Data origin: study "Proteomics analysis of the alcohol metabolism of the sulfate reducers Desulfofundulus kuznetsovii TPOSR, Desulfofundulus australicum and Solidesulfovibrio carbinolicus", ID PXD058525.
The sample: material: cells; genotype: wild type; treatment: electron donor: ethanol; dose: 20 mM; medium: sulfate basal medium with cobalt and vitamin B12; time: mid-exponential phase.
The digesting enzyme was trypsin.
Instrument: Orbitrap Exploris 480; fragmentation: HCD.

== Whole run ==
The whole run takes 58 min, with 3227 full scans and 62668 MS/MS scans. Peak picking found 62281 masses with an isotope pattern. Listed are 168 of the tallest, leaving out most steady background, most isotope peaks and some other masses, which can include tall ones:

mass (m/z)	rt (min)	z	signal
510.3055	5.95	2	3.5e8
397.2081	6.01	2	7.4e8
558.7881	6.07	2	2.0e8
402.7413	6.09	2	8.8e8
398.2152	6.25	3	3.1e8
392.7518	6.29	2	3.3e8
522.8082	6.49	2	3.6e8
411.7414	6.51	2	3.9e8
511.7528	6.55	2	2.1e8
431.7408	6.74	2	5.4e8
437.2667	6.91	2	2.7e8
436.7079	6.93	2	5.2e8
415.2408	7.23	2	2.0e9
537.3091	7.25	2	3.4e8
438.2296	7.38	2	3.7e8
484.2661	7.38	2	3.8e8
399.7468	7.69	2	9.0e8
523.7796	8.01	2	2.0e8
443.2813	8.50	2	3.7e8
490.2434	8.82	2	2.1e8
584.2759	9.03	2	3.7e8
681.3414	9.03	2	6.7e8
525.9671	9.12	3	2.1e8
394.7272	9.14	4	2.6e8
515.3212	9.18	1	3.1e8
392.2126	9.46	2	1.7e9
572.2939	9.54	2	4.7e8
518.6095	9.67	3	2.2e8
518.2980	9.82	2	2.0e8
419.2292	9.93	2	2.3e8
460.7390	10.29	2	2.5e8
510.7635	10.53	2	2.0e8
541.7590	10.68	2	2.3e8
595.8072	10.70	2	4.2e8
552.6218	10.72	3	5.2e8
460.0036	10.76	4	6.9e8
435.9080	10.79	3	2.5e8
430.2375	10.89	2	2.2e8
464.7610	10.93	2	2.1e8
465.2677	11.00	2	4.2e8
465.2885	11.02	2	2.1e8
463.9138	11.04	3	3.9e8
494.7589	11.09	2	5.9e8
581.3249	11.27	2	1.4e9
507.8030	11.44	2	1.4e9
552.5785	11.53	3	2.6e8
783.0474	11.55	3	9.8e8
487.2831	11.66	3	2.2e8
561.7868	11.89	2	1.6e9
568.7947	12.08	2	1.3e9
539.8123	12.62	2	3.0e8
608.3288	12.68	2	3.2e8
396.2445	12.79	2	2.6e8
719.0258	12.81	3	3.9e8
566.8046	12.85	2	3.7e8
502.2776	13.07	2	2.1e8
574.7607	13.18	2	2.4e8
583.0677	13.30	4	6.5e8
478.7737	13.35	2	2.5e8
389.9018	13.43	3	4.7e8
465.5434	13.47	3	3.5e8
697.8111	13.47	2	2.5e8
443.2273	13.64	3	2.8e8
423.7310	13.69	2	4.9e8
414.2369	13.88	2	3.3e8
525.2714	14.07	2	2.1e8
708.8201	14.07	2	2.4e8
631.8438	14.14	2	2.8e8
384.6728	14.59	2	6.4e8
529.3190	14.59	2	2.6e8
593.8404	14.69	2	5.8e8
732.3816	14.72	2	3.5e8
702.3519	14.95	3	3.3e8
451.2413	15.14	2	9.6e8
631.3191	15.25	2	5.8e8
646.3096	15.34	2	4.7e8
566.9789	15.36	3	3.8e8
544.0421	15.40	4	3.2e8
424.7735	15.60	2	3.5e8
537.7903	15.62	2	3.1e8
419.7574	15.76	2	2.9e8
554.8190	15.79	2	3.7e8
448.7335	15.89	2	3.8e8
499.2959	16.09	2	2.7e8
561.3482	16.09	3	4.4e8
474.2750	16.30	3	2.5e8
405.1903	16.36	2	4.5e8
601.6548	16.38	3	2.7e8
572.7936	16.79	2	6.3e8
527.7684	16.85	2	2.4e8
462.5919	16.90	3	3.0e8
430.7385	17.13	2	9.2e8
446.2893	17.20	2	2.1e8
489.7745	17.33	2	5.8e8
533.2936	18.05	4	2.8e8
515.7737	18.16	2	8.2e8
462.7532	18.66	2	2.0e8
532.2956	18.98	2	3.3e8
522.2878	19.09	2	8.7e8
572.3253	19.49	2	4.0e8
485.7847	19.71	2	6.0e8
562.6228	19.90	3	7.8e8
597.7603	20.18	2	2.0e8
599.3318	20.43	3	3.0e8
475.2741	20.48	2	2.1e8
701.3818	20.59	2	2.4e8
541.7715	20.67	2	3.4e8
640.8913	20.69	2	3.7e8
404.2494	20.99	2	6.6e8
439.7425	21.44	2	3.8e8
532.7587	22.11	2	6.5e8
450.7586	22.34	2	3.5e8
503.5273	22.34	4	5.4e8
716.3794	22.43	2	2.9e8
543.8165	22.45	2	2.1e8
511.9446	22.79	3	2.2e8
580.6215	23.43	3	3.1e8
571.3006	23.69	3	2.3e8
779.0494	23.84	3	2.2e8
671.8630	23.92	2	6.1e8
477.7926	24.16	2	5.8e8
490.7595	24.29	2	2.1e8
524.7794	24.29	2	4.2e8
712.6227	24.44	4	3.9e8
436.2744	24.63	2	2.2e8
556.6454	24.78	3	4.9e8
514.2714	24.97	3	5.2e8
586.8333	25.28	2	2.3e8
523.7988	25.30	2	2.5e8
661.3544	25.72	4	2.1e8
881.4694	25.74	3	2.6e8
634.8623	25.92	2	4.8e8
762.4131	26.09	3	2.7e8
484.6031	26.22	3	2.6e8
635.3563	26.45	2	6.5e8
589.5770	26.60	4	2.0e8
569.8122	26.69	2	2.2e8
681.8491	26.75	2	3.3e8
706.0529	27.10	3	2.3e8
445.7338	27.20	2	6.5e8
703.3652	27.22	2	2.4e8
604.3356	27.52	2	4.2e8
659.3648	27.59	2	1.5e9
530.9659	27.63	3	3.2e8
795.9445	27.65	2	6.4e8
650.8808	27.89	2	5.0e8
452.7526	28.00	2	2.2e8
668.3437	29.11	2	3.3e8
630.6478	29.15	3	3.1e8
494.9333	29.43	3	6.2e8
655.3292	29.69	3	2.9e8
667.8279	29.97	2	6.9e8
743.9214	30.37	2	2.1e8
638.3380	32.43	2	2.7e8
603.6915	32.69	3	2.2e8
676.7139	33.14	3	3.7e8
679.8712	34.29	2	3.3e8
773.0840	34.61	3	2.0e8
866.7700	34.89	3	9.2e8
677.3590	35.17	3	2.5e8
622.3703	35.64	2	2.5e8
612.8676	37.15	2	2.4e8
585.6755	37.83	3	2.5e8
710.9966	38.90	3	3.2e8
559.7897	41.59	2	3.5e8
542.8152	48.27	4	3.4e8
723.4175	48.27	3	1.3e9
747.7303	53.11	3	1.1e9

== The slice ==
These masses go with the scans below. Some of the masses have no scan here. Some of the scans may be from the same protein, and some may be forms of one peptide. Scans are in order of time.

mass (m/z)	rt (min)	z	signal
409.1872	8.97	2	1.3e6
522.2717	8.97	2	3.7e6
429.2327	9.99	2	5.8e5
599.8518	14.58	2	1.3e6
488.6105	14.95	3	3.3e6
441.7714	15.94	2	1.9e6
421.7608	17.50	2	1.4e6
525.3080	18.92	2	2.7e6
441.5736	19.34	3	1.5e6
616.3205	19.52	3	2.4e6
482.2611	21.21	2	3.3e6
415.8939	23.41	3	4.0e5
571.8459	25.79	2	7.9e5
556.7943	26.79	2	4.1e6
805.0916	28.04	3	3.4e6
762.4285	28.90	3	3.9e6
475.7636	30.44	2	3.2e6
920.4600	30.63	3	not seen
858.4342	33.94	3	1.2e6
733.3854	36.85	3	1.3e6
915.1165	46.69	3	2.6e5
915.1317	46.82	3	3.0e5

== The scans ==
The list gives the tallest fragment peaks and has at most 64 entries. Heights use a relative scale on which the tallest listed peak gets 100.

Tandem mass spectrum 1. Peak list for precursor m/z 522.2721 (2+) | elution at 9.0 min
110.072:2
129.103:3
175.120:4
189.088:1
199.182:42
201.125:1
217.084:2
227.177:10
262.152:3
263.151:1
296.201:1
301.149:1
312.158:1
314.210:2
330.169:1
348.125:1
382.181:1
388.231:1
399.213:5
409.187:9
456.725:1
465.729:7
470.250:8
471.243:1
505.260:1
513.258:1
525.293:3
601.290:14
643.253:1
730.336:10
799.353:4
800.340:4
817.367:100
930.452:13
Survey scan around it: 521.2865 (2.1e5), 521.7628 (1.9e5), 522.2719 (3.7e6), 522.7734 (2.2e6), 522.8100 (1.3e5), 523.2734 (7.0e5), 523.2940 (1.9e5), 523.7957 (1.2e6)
Labelled peaks: 175.120 is y1 +R | 262.152 is y2 +S | 399.213 is y3 +H | 470.250 is y4 +A | 601.290 is y5 +M | 301.149 is y5^2 | 730.336 is y6 +E | 817.367 is y7 +S | 409.187 is y7^2 | 930.452 is y8 +I | 465.729 is y8^2 | 227.177 is b2 +II | 314.210 is b3 +S | 799.353 is y7-18 | 800.340 is y7-17 | 456.725 is y8-18^2 | 296.201 is b3-18 | 199.182 is a2 | 189.088 is int(SE-28) | 201.125 is int(IS) | 217.084 is int(SE) | 312.158 is int(ISE-18) | 330.169 is int(ISE) | 348.125 is int(SEM) | 110.072 is imm H
Best hit: IISEMAHSR
Confidence in the match: 99%

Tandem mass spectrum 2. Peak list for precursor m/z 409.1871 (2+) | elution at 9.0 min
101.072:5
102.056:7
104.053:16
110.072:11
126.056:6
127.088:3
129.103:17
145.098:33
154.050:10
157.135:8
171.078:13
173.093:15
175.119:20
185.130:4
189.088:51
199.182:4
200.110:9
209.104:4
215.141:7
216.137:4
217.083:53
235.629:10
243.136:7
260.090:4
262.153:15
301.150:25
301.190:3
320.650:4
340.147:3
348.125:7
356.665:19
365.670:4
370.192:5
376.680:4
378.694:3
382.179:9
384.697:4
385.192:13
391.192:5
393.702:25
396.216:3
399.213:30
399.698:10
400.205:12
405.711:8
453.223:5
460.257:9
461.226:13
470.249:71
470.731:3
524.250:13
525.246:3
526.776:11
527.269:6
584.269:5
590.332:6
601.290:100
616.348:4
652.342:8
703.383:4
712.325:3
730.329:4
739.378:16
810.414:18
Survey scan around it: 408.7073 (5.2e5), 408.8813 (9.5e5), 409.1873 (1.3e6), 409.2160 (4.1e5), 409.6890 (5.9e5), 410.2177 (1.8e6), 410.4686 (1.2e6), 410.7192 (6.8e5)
Compared with scan 1, the neutral mass is about 226.17 Da lighter. The two peak together, so the shorter may have broken off the longer in the ion source. The peaks in common include that scan's y1, y2, y3, y4, y5, y5^2 and y6.
Labelled peaks: 175.119 is y1 +R | 262.153 is y2 +S | 399.213 is y3 +H | 470.249 is y4 +A | 235.629 is y4^2 | 601.290 is y5 +M | 301.150 is y5^2 | 730.329 is y6 +E | 365.670 is y6^2 | 217.083 is b2 +SE | 348.125 is b3 +M | 453.223 is y4-17 | 584.269 is y5-17 | 712.325 is y6-18 | 356.665 is y6-18^2 | 189.088 is a2 | 209.104 is int(AH) | 340.147 is int(MAH) | 102.056 is imm E | 104.053 is imm M | 110.072 is imm H
Best hit: SEMAHSR
Confidence in the match: 99%

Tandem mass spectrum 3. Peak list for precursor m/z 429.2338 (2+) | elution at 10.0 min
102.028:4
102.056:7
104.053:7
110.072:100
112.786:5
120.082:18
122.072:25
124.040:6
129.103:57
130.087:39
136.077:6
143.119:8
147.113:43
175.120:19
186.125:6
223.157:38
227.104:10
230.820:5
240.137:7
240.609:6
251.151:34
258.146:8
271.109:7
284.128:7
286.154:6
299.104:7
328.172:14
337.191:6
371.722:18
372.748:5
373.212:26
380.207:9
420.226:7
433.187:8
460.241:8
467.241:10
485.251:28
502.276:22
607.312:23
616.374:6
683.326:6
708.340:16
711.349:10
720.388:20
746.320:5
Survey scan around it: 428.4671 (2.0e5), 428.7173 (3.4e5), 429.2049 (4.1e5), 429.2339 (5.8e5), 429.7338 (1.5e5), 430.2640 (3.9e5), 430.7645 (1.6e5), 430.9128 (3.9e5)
Labelled peaks: 147.113 is y1 +K | 373.212 is y3 +PE | 460.241 is y4 +S | 607.312 is y5 +F | 720.388 is y6 +L | 251.151 is b2 +HL | 485.251 is b4 +FS | 711.349 is b6 +PE | 129.103 is y1-18 | 130.087 is y1-17 | 258.146 is y2-18 | 380.207 is b3-18 | 467.241 is b4-18 | 223.157 is a2 | 420.226 is p-18^2 | 227.104 is int(PE) | 102.056 is imm E | 110.072 is imm H | 120.082 is imm F
Best hit: HLFSPEK
Confidence in the match: 99%

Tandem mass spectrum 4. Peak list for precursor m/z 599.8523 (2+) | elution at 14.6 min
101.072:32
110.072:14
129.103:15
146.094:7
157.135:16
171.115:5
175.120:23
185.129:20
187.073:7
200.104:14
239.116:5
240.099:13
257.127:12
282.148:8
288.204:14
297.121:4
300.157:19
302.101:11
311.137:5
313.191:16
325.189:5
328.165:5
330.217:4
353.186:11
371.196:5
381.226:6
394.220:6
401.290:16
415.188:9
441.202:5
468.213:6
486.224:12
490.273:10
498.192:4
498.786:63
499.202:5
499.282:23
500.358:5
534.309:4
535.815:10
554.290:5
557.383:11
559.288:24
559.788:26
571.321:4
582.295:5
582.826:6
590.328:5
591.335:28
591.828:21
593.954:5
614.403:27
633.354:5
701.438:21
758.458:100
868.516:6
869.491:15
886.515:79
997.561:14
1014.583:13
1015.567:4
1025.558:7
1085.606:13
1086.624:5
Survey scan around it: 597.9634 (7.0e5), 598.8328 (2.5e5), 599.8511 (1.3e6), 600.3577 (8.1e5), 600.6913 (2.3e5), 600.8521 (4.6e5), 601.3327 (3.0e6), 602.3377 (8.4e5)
Labelled peaks: 175.120 is y1 +R | 288.204 is y2 +I | 401.290 is y3 +I | 500.358 is y4 +V | 557.383 is y5 +G | 614.403 is y6 +G | 701.438 is y7 +S | 758.458 is y8 +G | 886.515 is y9 +Q | 1014.583 is y10 +Q | 1085.606 is y11 +A | 185.129 is b2 +IA | 313.191 is b3 +Q | 868.516 is y9-18 | 869.491 is y9-17 | 997.561 is y10-17 | 498.786 is y10-18^2 | 499.282 is y10-17^2 | 534.309 is y11-18^2 | 157.135 is a2 | 591.335 is p-17^2 | 200.104 is int(AQ) | 257.127 is int(QQ) | 328.165 is int(AQQ) | 101.072 is imm Q
Best hit: IAQQGSGGVIIR
Confidence in the match: 99%

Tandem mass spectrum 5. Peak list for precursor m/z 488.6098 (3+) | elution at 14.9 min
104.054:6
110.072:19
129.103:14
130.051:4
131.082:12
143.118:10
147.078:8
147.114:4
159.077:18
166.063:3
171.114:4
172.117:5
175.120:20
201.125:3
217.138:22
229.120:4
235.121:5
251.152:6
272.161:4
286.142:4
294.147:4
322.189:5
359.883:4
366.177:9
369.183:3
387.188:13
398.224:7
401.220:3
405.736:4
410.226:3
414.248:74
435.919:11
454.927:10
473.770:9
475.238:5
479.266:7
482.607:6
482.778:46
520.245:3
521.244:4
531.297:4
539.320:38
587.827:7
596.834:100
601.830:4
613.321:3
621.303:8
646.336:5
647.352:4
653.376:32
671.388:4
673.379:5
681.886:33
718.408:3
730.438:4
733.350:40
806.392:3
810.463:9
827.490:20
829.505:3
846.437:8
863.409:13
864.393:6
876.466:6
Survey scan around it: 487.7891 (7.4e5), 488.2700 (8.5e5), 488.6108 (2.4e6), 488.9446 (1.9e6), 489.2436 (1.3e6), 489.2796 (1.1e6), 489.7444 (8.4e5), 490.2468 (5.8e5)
Labelled peaks: 175.120 is y1 +R | 730.438 is y7 | 827.490 is y8 +P | 414.248 is y8^2 | 482.778 is y9^2 +H | 539.320 is y10^2 +I | 596.834 is y11^2 +D | 398.224 is y11^3 | 653.376 is y12^2 +I | 435.919 is y12^3 | 681.886 is y13^2 +G | 454.927 is y13^3 | 159.077 is b2 +TG | 272.161 is b3 +I | 387.188 is b4 +D | 810.463 is y8-17 | 405.736 is y8-17^2 | 473.770 is y9-18^2 | 587.827 is y11-18^2 | 673.379 is y13-17^2 | 369.183 is b4-18 | 131.082 is a2 | 482.607 is p-18^3 | 143.118 is int(GI-28) | 171.114 is int(GI) | 201.125 is int(ID-28) | 229.120 is int(ID) | 235.121 is int(HP) | 251.152 is int(IH) | 286.142 is int(GID) | 366.177 is int(DIH) | 479.266 is int(IDIH) | 110.072 is imm H
Best hit: TGIDIHPGATIGRR
Confidence in the match: 99%

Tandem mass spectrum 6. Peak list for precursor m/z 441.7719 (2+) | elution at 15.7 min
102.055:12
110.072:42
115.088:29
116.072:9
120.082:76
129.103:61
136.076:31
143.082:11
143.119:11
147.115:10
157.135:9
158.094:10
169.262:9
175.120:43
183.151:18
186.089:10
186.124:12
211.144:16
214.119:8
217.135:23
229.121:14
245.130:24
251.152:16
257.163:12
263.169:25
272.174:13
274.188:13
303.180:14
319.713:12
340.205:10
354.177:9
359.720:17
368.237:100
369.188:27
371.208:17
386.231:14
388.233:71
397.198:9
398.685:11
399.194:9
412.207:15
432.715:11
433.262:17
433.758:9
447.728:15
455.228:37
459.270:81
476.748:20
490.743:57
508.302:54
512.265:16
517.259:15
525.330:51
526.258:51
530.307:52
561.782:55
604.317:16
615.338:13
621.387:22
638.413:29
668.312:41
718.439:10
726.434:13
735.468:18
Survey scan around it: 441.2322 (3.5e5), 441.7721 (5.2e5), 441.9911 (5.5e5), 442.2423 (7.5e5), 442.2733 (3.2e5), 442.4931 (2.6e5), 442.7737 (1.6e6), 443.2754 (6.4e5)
Labelled peaks: 175.120 is y1 +R | 272.174 is y2 +P | 525.330 is y4 +PR | 263.169 is y4^2 | 638.413 is y5 +L | 319.713 is y5^2 | 735.468 is y6 +P | 368.237 is y6^2 | 245.130 is b2 +FP | 158.094 is y1-17 | 508.302 is y4-17 | 621.387 is y5-17 | 718.439 is y6-17 | 359.720 is y6-17^2 | 340.205 is b3-18 | 217.135 is a2 | 433.262 is p-17^2 | 120.082 is imm F
Best hit: FPLPRPR
Confidence in the match: 70%
Other candidates: something unlisted 30%

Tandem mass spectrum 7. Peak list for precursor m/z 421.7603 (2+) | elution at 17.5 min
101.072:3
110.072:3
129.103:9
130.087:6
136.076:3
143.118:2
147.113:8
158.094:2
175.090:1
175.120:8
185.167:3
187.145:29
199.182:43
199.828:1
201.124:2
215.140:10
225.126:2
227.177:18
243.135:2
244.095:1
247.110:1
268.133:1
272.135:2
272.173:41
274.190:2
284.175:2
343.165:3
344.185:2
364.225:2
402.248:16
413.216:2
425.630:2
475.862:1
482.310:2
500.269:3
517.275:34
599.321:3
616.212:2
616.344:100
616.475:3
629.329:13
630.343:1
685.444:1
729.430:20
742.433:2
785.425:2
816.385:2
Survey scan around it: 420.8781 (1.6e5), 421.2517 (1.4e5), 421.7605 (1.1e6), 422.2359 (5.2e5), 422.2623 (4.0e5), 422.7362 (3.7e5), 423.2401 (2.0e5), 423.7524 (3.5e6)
Labelled peaks: 175.120 is y1 +R | 274.190 is y2 +V | 402.248 is y3 +Q | 517.275 is y4 +D | 616.344 is y5 +V | 729.430 is y6 +L | 227.177 is b2 +LL | 158.094 is y1-17 | 599.321 is y5-17 | 199.182 is a2 | 244.095 is int(DQ) | 343.165 is int(VDQ) | 101.072 is imm Q
Best hit: LLVDQVR
Confidence in the match: 95%

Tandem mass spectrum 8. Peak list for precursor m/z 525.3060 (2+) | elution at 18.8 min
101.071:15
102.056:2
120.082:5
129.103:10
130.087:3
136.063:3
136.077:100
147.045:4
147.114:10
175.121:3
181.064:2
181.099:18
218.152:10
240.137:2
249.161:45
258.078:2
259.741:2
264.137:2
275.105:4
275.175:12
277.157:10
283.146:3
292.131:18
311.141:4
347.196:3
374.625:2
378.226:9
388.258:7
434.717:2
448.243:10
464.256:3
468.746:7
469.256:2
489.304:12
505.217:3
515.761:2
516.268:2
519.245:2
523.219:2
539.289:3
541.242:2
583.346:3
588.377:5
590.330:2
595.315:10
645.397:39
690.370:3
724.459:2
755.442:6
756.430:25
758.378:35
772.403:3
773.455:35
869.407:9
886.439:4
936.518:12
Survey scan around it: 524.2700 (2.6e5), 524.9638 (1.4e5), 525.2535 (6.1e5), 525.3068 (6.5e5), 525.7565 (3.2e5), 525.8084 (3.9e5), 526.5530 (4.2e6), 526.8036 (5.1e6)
Labelled peaks: 147.114 is y1 +K | 218.152 is y2 +A | 275.175 is y3 +G | 388.258 is y4 +L | 489.304 is y5 +T | 588.377 is y6 +V | 645.397 is y7 +G | 773.455 is y8 +Q | 936.518 is y9 +Y | 277.157 is b2 +LY | 129.103 is y1-18 | 130.087 is y1-17 | 755.442 is y8-18 | 756.430 is y8-17 | 378.226 is y8-18^2 | 249.161 is a2 | 101.071 is imm Q | 136.077 is imm Y
Best hit: LYQGVTLGAK
Confidence in the match: 99%
Probable co-eluting peptide: YQYFTEAK/2 at m/z 525.25, with 292.131 is b2 | 347.196 is y3 | 448.243 is y4 | 595.315 is y5 | 758.378 is y6 | 886.439 is y7

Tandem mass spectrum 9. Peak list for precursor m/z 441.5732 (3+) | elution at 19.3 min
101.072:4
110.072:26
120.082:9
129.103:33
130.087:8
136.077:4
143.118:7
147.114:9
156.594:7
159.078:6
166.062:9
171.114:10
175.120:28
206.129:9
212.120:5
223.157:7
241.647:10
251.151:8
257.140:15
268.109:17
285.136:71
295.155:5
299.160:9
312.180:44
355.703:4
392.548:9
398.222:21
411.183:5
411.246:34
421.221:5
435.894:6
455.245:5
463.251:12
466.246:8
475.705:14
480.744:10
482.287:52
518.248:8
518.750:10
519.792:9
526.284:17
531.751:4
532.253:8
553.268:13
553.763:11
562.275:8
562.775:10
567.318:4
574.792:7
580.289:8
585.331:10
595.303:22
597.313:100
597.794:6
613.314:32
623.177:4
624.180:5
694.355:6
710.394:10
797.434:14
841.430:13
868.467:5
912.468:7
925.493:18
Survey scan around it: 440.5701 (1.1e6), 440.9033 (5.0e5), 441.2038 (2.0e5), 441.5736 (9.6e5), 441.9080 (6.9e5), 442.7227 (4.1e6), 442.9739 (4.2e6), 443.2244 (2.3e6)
Labelled peaks: 175.120 is y1 +R | 312.180 is y2 +H | 156.594 is y2^2 | 411.246 is y3 +V | 206.129 is y3^2 | 482.287 is y4 +A | 241.647 is y4^2 | 597.313 is y5 +D | 299.160 is y5^2 | 710.394 is y6 +L | 355.703 is y6^2 | 797.434 is y7 +S | 868.467 is y8 +A | 925.493 is y9 +G | 463.251 is y9^2 | 519.792 is y10^2 +I | 392.548 is y11^3 +H | 285.136 is b2 +FH | 398.222 is b3 +I | 455.245 is b4 +G | 526.284 is b5 +A | 613.314 is b6 +S | 841.430 is b8 +LD | 421.221 is b8^2 | 912.468 is b9 +A | 574.792 is b11^2 +VH | 295.155 is y2-17 | 580.289 is y5-17 | 595.303 is b6-18 | 257.140 is a2 | 435.894 is p-17^3 | 143.118 is int(IG-28) | 159.078 is int(AS) | 171.114 is int(IG) | 223.157 is int(HI-28) | 251.151 is int(HI) | 110.072 is imm H | 120.082 is imm F
Best hit: FHIGASLDAVHR
Confidence in the match: 99%

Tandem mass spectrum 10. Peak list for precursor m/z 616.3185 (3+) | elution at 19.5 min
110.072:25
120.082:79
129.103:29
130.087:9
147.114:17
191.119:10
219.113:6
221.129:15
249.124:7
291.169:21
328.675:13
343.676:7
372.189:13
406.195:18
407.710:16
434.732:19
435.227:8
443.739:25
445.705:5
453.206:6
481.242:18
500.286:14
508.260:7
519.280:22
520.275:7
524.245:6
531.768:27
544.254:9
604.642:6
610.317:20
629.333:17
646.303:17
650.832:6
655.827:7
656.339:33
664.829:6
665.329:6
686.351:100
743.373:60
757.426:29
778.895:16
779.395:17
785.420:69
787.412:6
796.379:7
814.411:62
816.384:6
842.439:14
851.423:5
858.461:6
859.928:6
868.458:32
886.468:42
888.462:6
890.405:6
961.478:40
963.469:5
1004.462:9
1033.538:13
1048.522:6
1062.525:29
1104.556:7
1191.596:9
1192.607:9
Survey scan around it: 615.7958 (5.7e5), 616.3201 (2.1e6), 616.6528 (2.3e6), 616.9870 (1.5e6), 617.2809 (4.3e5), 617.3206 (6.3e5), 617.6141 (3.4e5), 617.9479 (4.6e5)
Labelled peaks: 147.114 is y1 +K | 291.169 is y3 +GS | 406.195 is y4 +D | 519.280 is y5 +I | 656.339 is y6 +H | 328.675 is y6^2 | 743.373 is y7 +S | 372.189 is y7^2 | 814.411 is y8 +A | 407.710 is y8^2 | 961.478 is y9 +F | 481.242 is y9^2 | 1062.525 is y10 +T | 531.768 is y10^2 | 500.286 is b4 | 629.333 is b5 +E | 686.351 is b6 +G | 343.676 is b6^2 | 785.420 is b7 +V | 886.468 is b8 +T | 443.739 is b8^2 | 1033.538 is b9 +F | 1191.596 is b11 +AS | 664.829 is b12^2 +H | 778.895 is b14^2 +ID | 129.103 is y1-18 | 130.087 is y1-17 | 665.329 is y13-18^2 | 868.458 is b8-18 | 434.732 is b8-18^2 | 435.227 is b8-17^2 | 508.260 is b9-18^2 | 655.827 is b12-18^2 | 757.426 is a7 | 610.317 is p-18^3 | 191.119 is int(FA-28) | 219.113 is int(FA) | 221.129 is int(TF-28) | 249.124 is int(TF) | 110.072 is imm H | 120.082 is imm F | 779.395 is b14^2 M+1 | 1192.607 is b11 M+1
Best hit: RITEEGVTFASHIDGSK
Confidence in the match: 99%

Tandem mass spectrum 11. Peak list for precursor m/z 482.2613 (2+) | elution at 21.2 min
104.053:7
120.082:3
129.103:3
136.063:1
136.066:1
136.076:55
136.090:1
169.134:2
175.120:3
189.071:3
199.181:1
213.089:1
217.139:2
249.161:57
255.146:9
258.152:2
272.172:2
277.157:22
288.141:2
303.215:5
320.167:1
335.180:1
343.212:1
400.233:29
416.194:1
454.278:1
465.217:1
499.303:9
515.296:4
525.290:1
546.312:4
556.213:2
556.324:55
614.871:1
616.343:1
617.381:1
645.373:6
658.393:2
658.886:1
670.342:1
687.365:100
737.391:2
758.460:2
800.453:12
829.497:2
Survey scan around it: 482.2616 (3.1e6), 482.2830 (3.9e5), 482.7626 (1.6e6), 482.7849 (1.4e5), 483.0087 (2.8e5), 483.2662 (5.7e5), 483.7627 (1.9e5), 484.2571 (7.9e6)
Labelled peaks: 175.120 is y1 +R | 272.172 is y2 +P | 343.212 is y3 +A | 400.233 is y4 +G | 499.303 is y5 +V | 556.324 is y6 +G | 687.365 is y7 +M | 800.453 is y8 +L | 277.157 is b2 +YL | 465.217 is b4 +MG | 255.146 is y2-17 | 670.342 is y7-17 | 249.161 is a2 | 189.071 is int(MG) | 288.141 is int(MGV) | 104.053 is imm M | 136.076 is imm Y
Best hit: YLMGVGAPR
Confidence in the match: 99%
Probable co-eluting peptide: RLEFVLATPDKR/3 at m/z 482.28, with 303.215 is y2 | 515.296 is y4 | 616.343 is y5 | 645.373 is b5 | 758.460 is b6 | 829.497 is b7

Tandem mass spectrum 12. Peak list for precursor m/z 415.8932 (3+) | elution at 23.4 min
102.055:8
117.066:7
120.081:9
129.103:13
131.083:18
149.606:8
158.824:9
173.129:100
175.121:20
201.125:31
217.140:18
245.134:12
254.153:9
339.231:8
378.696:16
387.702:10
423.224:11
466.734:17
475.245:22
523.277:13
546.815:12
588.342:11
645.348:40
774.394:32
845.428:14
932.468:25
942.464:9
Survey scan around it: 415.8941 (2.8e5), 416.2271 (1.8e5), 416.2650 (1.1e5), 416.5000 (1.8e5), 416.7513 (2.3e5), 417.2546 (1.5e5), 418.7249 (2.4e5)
Labelled peaks: 175.121 is y1 +R | 475.245 is y3 +YH | 645.348 is y5 +GL | 774.394 is y6 +E | 387.702 is y6^2 | 845.428 is y7 +A | 423.224 is y7^2 | 932.468 is y8 +S | 466.734 is y8^2 | 523.277 is y9^2 +L | 201.125 is b2 +SL | 378.696 is y6-18^2 | 173.129 is a2 | 102.055 is imm E
Best hit: SLLSAEGLYHR
Confidence in the match: 99%

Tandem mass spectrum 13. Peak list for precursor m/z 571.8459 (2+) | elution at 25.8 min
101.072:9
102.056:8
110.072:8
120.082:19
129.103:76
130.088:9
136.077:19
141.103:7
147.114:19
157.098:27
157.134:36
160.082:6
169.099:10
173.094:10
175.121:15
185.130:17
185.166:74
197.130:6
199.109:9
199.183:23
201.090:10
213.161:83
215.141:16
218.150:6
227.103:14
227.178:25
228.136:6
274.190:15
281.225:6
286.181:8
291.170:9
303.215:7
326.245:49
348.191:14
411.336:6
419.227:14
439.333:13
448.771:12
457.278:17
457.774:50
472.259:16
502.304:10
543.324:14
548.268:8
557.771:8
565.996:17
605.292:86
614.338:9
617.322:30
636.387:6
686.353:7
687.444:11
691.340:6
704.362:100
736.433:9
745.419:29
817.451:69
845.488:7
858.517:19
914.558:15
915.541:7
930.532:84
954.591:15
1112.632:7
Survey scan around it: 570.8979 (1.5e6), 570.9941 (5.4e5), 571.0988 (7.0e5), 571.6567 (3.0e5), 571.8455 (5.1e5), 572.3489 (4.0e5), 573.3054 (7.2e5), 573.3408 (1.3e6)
Labelled peaks: 147.114 is y1 +K | 291.170 is y3 +SG | 348.191 is y4 +G | 419.227 is y5 +A | 548.268 is y6 +E | 605.292 is y7 +G | 704.362 is y8 +V | 817.451 is y9 +L | 930.532 is y10 +L | 213.161 is b2 +LV | 326.245 is b3 +L | 439.333 is b4 +L | 129.103 is y1-18 | 130.088 is y1-17 | 686.353 is y8-18 | 185.166 is a2 | 411.336 is a4 | 157.098 is int(VG) | 173.094 is int(EA-28) | 199.183 is int(LL-28) | 201.090 is int(EA) | 227.178 is int(LL) | 102.056 is imm E
Best hit: LVLLVGEAGSGK
Confidence in the match: 99%

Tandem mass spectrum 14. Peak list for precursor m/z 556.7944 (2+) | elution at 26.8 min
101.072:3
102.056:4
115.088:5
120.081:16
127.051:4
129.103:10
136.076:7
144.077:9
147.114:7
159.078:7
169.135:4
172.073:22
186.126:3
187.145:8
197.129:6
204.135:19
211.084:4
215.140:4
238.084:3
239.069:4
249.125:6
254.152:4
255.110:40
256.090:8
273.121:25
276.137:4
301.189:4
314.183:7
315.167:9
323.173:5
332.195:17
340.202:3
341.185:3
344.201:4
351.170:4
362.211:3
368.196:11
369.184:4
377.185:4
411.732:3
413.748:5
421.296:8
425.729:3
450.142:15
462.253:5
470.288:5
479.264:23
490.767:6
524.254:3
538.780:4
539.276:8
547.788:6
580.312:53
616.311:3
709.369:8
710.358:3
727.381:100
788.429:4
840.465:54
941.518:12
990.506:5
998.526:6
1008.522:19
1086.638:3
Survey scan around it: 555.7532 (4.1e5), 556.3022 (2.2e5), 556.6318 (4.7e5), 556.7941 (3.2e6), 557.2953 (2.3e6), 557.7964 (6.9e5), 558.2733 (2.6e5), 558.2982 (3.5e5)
Labelled peaks: 147.114 is y1 +K | 204.135 is y2 +G | 332.195 is y3 +Q | 479.264 is y4 +F | 580.312 is y5 +T | 727.381 is y6 +F | 840.465 is y7 +L | 941.518 is y8 +T | 998.526 is y9 +G | 172.073 is b2 +NG | 273.121 is b3 +T | 129.103 is y1-18 | 186.126 is y2-18 | 314.183 is y3-18 | 315.167 is y3-17 | 709.369 is y6-18 | 710.358 is y6-17 | 411.732 is y7-18^2 | 462.253 is y8-18^2 | 490.767 is y9-18^2 | 255.110 is b3-18 | 368.196 is b4-18 | 616.311 is b6-18 | 144.077 is a2 | 547.788 is p-18^2 | 159.078 is int(GT) | 187.145 is int(TL-28) | 197.129 is int(TL-18) | 215.140 is int(TL) | 249.125 is int(FT) | 276.137 is int(FQ) | 344.201 is int(TLF-18) | 362.211 is int(TLF) | 377.185 is int(TFQ) | 524.254 is int(FTFQ) | 101.072 is imm Q | 120.081 is imm F
Best hit: NGTLFTFQGK
Confidence in the match: 99%

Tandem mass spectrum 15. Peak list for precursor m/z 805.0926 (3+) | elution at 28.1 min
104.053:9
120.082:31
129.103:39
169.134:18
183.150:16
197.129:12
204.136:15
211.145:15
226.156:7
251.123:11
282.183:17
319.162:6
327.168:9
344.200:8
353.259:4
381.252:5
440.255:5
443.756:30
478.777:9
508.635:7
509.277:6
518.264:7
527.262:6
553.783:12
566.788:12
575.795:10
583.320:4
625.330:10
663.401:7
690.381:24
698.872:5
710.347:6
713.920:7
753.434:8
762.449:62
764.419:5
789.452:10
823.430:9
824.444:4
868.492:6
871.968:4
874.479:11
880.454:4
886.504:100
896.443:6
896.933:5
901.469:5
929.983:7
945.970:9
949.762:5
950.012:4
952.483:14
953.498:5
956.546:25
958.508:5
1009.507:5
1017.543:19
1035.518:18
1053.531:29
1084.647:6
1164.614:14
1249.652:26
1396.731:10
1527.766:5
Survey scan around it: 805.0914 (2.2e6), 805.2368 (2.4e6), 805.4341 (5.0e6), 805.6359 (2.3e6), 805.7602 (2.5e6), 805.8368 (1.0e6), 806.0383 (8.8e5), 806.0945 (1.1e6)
Labelled peaks: 690.381 is y7 | 789.452 is y8 +V | 886.504 is y9 +P | 443.756 is y9^2 | 1017.543 is y10 +M | 509.277 is y10^2 | 1164.614 is y11 +F | 710.347 is b7 | 823.430 is b8 +I | 952.483 is b9 +E | 1053.531 is b10 +T | 527.262 is b10^2 | 575.795 is b11^2 +P | 1249.652 is b12 +V | 625.330 is b12^2 | 1396.731 is b13 +F | 698.872 is b13^2 | 1527.766 is b14 +M | 129.103 is y1-18 | 868.492 is y9-18 | 197.129 is b2-18 | 1035.518 is b10-18 | 518.264 is b10-18^2 | 566.788 is b11-18^2 | 344.200 is int(PVF) | 104.053 is imm M | 120.082 is imm F
Best hit: LTTAHGEIETPVFMPVGTQGTVK
Confidence in the match: 90%

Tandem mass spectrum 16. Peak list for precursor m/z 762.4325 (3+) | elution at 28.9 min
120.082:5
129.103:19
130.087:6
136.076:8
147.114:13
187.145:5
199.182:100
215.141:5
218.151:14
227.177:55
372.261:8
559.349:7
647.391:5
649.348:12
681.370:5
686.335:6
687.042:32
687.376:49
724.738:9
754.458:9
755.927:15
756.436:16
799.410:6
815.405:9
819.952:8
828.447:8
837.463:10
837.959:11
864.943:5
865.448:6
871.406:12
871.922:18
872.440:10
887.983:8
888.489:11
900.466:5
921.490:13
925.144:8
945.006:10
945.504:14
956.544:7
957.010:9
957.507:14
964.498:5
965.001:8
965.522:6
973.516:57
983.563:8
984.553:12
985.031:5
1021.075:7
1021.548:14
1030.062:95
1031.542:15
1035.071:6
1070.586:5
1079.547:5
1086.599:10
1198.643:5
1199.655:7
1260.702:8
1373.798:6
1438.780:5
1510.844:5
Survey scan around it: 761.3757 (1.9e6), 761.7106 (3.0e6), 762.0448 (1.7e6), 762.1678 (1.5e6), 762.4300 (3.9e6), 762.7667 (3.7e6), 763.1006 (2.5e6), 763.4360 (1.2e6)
Labelled peaks: 147.114 is y1 +K | 218.151 is y2 +A | 559.349 is y5 +ELV | 828.447 is y8 +PGD | 984.553 is y9 +R | 1260.702 is y11 +YL | 1373.798 is y12 +L | 1510.844 is y13 +H | 755.927 is y13^2 | 837.463 is y14^2 +Y | 887.983 is y15^2 +T | 945.006 is y16^2 +N | 973.516 is y17^2 +G | 649.348 is y17^3 | 1030.062 is y18^2 +L | 687.042 is y18^3 | 1086.599 is y19^2 +I | 724.738 is y19^3 | 227.177 is b2 +II | 985.031 is b17^2 | 129.103 is y1-18 | 130.087 is y1-17 | 965.001 is y17-17^2 | 1021.548 is y18-17^2 | 199.182 is a2 | 136.076 is imm Y | 687.376 is y18^3 M+1 | 837.959 is y14^2 M+1 | 888.489 is y15^2 M+1 | 945.504 is y16^2 M+1
Best hit: IILGNTYHLYLRPGDELVAK
Confidence in the match: 99%

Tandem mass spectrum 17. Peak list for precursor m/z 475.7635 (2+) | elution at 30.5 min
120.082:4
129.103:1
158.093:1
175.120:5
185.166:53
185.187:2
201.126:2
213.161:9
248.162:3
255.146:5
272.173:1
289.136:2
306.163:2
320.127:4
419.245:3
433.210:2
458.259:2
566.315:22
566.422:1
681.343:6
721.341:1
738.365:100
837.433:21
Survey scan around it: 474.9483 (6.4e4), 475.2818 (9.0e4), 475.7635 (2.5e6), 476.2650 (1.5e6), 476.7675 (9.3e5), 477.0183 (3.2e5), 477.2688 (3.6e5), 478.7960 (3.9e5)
Labelled peaks: 175.120 is y1 +R | 306.163 is y2 +M | 419.245 is y3 +L | 566.315 is y4 +F | 681.343 is y5 +D | 738.365 is y6 +G | 837.433 is y7 +V | 213.161 is b2 +LV | 158.093 is y1-17 | 289.136 is y2-17 | 721.341 is y6-17 | 185.166 is a2 | 320.127 is int(GDF) | 433.210 is int(GDFL) | 120.082 is imm F
Best hit: LVGDFLMR
Confidence in the match: 99%

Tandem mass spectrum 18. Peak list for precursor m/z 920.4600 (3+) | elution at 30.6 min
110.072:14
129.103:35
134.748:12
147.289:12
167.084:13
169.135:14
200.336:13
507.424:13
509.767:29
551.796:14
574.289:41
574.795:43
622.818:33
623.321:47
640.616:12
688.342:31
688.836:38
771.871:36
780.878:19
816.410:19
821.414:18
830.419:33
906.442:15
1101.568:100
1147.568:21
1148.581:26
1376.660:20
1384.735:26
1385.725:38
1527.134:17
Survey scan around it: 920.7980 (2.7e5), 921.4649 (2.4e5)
Labelled peaks: 1101.568 is y9 | 1384.735 is y12 +PSV | 509.767 is b8^2 | 1147.568 is b9 +E | 574.289 is b9^2 | 622.818 is b10^2 +P | 688.342 is b11^2 +M | 771.871 is b13-17^2 | 821.414 is b14-17^2 | 110.072 is imm H | 574.795 is b9^2 M+1 | 623.321 is b10^2 M+1 | 1148.581 is b9 M+1
Best hit: VYHRPLHDEPMPSVPVLEEVMER
Confidence in the match: 60%
Other candidates: something unlisted 40%

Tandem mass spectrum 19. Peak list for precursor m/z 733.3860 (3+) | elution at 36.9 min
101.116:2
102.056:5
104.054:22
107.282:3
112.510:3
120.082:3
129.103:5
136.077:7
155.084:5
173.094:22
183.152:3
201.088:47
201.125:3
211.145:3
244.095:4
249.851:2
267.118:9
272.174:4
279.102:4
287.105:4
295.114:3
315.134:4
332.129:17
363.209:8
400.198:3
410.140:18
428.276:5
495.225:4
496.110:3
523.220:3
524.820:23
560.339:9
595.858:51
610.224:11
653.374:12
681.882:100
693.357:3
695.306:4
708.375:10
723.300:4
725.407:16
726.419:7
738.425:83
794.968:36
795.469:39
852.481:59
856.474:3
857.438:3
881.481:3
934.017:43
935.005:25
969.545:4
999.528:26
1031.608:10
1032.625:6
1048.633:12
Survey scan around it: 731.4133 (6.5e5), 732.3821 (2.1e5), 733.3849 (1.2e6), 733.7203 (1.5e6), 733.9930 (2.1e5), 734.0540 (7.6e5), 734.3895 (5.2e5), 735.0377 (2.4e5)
Labelled peaks: 272.174 is y2 +PR | 428.276 is y3 +R | 725.407 is y6 +PAE | 363.209 is y6^2 | 1048.633 is y9 +PLL | 524.820 is y9^2 | 560.339 is y10^2 +A | 595.858 is y11^2 +A | 653.374 is y12^2 +D | 681.882 is y13^2 +G | 738.425 is y14^2 +L | 794.968 is y15^2 +I | 852.481 is y16^2 +D | 934.017 is y17^2 +Y | 999.528 is y18^2 +M | 201.088 is b2 +AE | 332.129 is b3 +M | 610.224 is b5 +YD | 723.300 is b6 +I | 1031.608 is y9-17 | 173.094 is a2 | 183.152 is int(PL-28) | 211.145 is int(PL) | 244.095 is int(GDA) | 267.118 is int(MY-28) | 279.102 is int(YD) | 295.114 is int(MY) | 315.134 is int(GDAA) | 410.140 is int(MYD) | 102.056 is imm E | 104.054 is imm M | 136.077 is imm Y | 795.469 is y15^2 M+1
Best hit: AEMYDILGDAAPLLPAERPR
Confidence in the match: 99%

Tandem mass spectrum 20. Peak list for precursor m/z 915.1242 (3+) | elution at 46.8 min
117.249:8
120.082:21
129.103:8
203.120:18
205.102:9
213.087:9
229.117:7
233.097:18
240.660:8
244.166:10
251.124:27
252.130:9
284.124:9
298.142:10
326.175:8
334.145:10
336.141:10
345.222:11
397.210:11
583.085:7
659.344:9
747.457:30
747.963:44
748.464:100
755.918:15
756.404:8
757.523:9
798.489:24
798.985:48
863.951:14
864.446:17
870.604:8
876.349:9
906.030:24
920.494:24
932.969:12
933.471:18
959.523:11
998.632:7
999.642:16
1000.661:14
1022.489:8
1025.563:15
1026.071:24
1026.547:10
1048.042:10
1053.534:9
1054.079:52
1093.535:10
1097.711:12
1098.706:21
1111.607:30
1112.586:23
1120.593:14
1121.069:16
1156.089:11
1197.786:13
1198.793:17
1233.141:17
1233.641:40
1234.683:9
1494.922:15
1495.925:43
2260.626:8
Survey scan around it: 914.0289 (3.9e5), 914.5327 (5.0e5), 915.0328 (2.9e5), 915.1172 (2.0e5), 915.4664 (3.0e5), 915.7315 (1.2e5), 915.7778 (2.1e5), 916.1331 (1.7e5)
Labelled peaks: 755.918 is y14^2 | 863.951 is y16^2 +TD | 920.494 is y17^2 +L | 1025.563 is y19^2 +PI | 1054.079 is y20^2 +G | 1233.141 is y23^2 +GWD | 336.141 is b3 +FMG | 251.124 is a2 | 120.082 is imm F | 864.446 is y16^2 M+1 | 1026.071 is y19^2 M+1 | 1233.641 is y23^2 M+1
Best hit: FMGWDGPILTDSGGFQVFSLSGLRR
Confidence in the match: 90%

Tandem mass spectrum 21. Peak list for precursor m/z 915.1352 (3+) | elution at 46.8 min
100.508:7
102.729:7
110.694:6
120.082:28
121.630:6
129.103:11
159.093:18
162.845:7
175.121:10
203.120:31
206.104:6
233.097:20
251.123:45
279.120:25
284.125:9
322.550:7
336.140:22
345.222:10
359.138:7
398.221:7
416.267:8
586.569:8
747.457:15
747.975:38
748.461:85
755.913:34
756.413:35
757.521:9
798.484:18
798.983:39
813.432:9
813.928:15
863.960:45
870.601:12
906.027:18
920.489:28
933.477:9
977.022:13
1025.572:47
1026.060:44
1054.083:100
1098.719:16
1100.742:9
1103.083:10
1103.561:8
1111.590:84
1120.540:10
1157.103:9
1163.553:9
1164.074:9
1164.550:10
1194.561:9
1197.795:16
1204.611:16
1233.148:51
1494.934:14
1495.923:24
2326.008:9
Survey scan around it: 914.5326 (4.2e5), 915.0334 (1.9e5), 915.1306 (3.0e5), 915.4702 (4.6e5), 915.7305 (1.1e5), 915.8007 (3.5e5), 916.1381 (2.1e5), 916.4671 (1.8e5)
The same precursor as scan 20 and at about the same time. Recurring here: that scan's b3, y14^2, y16^2, y17^2, y19^2, y20^2 and y23^2.
Labelled peaks: 175.121 is y1 +R | 755.913 is y14^2 | 813.432 is y15^2 +D | 863.960 is y16^2 +T | 920.489 is y17^2 +L | 977.022 is y18^2 +I | 1025.572 is y19^2 +P | 1054.083 is y20^2 +G | 1111.590 is y21^2 +D | 1204.611 is y22^2 +W | 1233.148 is y23^2 +G | 279.120 is b2 +FM | 336.140 is b3 +G | 1103.083 is y21-17^2 | 251.123 is a2 | 359.138 is int(GWD) | 120.082 is imm F | 159.093 is imm W | 756.413 is y14^2 M+1 | 813.928 is y15^2 M+1
Best hit: FMGWDGPILTDSGGFQVFSLSGLRR
Confidence in the match: 90%

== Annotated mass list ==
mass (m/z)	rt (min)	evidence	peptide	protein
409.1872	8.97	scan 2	SEMAHSR	Serine acetyltransferase (A0A4P6HPN1)
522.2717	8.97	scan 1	IISEMAHSR	Serine acetyltransferase (A0A4P6HPN1)
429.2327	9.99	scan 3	HLFSPEK	tgt
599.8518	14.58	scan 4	IAQQGSGGVIIR	Serine acetyltransferase (A0A4P6HPN1)
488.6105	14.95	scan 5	TGIDIHPGATIGRR	Serine acetyltransferase (A0A4P6HPN1)
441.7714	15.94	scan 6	FPLPRPR (uncertain)	Serine acetyltransferase (A0A4P6HPN1), if the peptide is right
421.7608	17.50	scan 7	LLVDQVR	Serine acetyltransferase (A0A4P6HPN1)
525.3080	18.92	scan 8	LYQGVTLGAK	Serine acetyltransferase (A0A4P6HPN1)
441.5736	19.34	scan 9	FHIGASLDAVHR	Serine acetyltransferase (A0A4P6HPN1)
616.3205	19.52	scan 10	RITEEGVTFASHIDGSK	tgt
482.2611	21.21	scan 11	YLMGVGAPR	tgt
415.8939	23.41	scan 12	SLLSAEGLYHR	BREX-3 system P-loop-containing protein BrxF (A0A4P6HLK3)
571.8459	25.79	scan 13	LVLLVGEAGSGK	BREX-3 system P-loop-containing protein BrxF (A0A4P6HLK3)
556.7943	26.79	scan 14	NGTLFTFQGK	tgt
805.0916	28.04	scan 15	LTTAHGEIETPVFMPVGTQGTVK	tgt
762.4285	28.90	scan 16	IILGNTYHLYLRPGDELVAK	tgt
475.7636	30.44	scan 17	LVGDFLMR	Serine acetyltransferase (A0A4P6HPN1)
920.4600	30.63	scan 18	VYHRPLHDEPMPSVPVLEEVMER (uncertain)	Serine acetyltransferase (A0A4P6HPN1), if the peptide is right
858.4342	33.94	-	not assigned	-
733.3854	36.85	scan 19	AEMYDILGDAAPLLPAERPR	tgt
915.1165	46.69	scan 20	FMGWDGPILTDSGGFQVFSLSGLRR	tgt
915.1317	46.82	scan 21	FMGWDGPILTDSGGFQVFSLSGLRR	tgt

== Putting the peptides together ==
- Scans 1, 2, 4, 5, 7, 8, 9 and 17: 8 peptides of Serine acetyltransferase (C3Y92_07755, A0A4P6HPN1, Solidesulfovibrio carbinolicus). These scans cover residues 77-95, 120-127, 185-207, 230-239 and 299-310 of its 315 residues. Scans 6 and 18 may belong here too.
- Scans 3, 10, 11, 14, 15, 16, 19, 20 and 21: 8 peptides of Queuine tRNA-ribosyltransferase (tgt, A0A4P6HKG4, Solidesulfovibrio carbinolicus). These scans cover residues 21-43, 57-76, 83-130, 226-254 and 278-287 of its 373 residues.
- Scans 12 and 13: 2 peptides of BREX-3 system P-loop-containing protein BrxF (C3Y92_05960, A0A4P6HLK3, Solidesulfovibrio carbinolicus). These scans cover residues 12-34 of its 171 residues.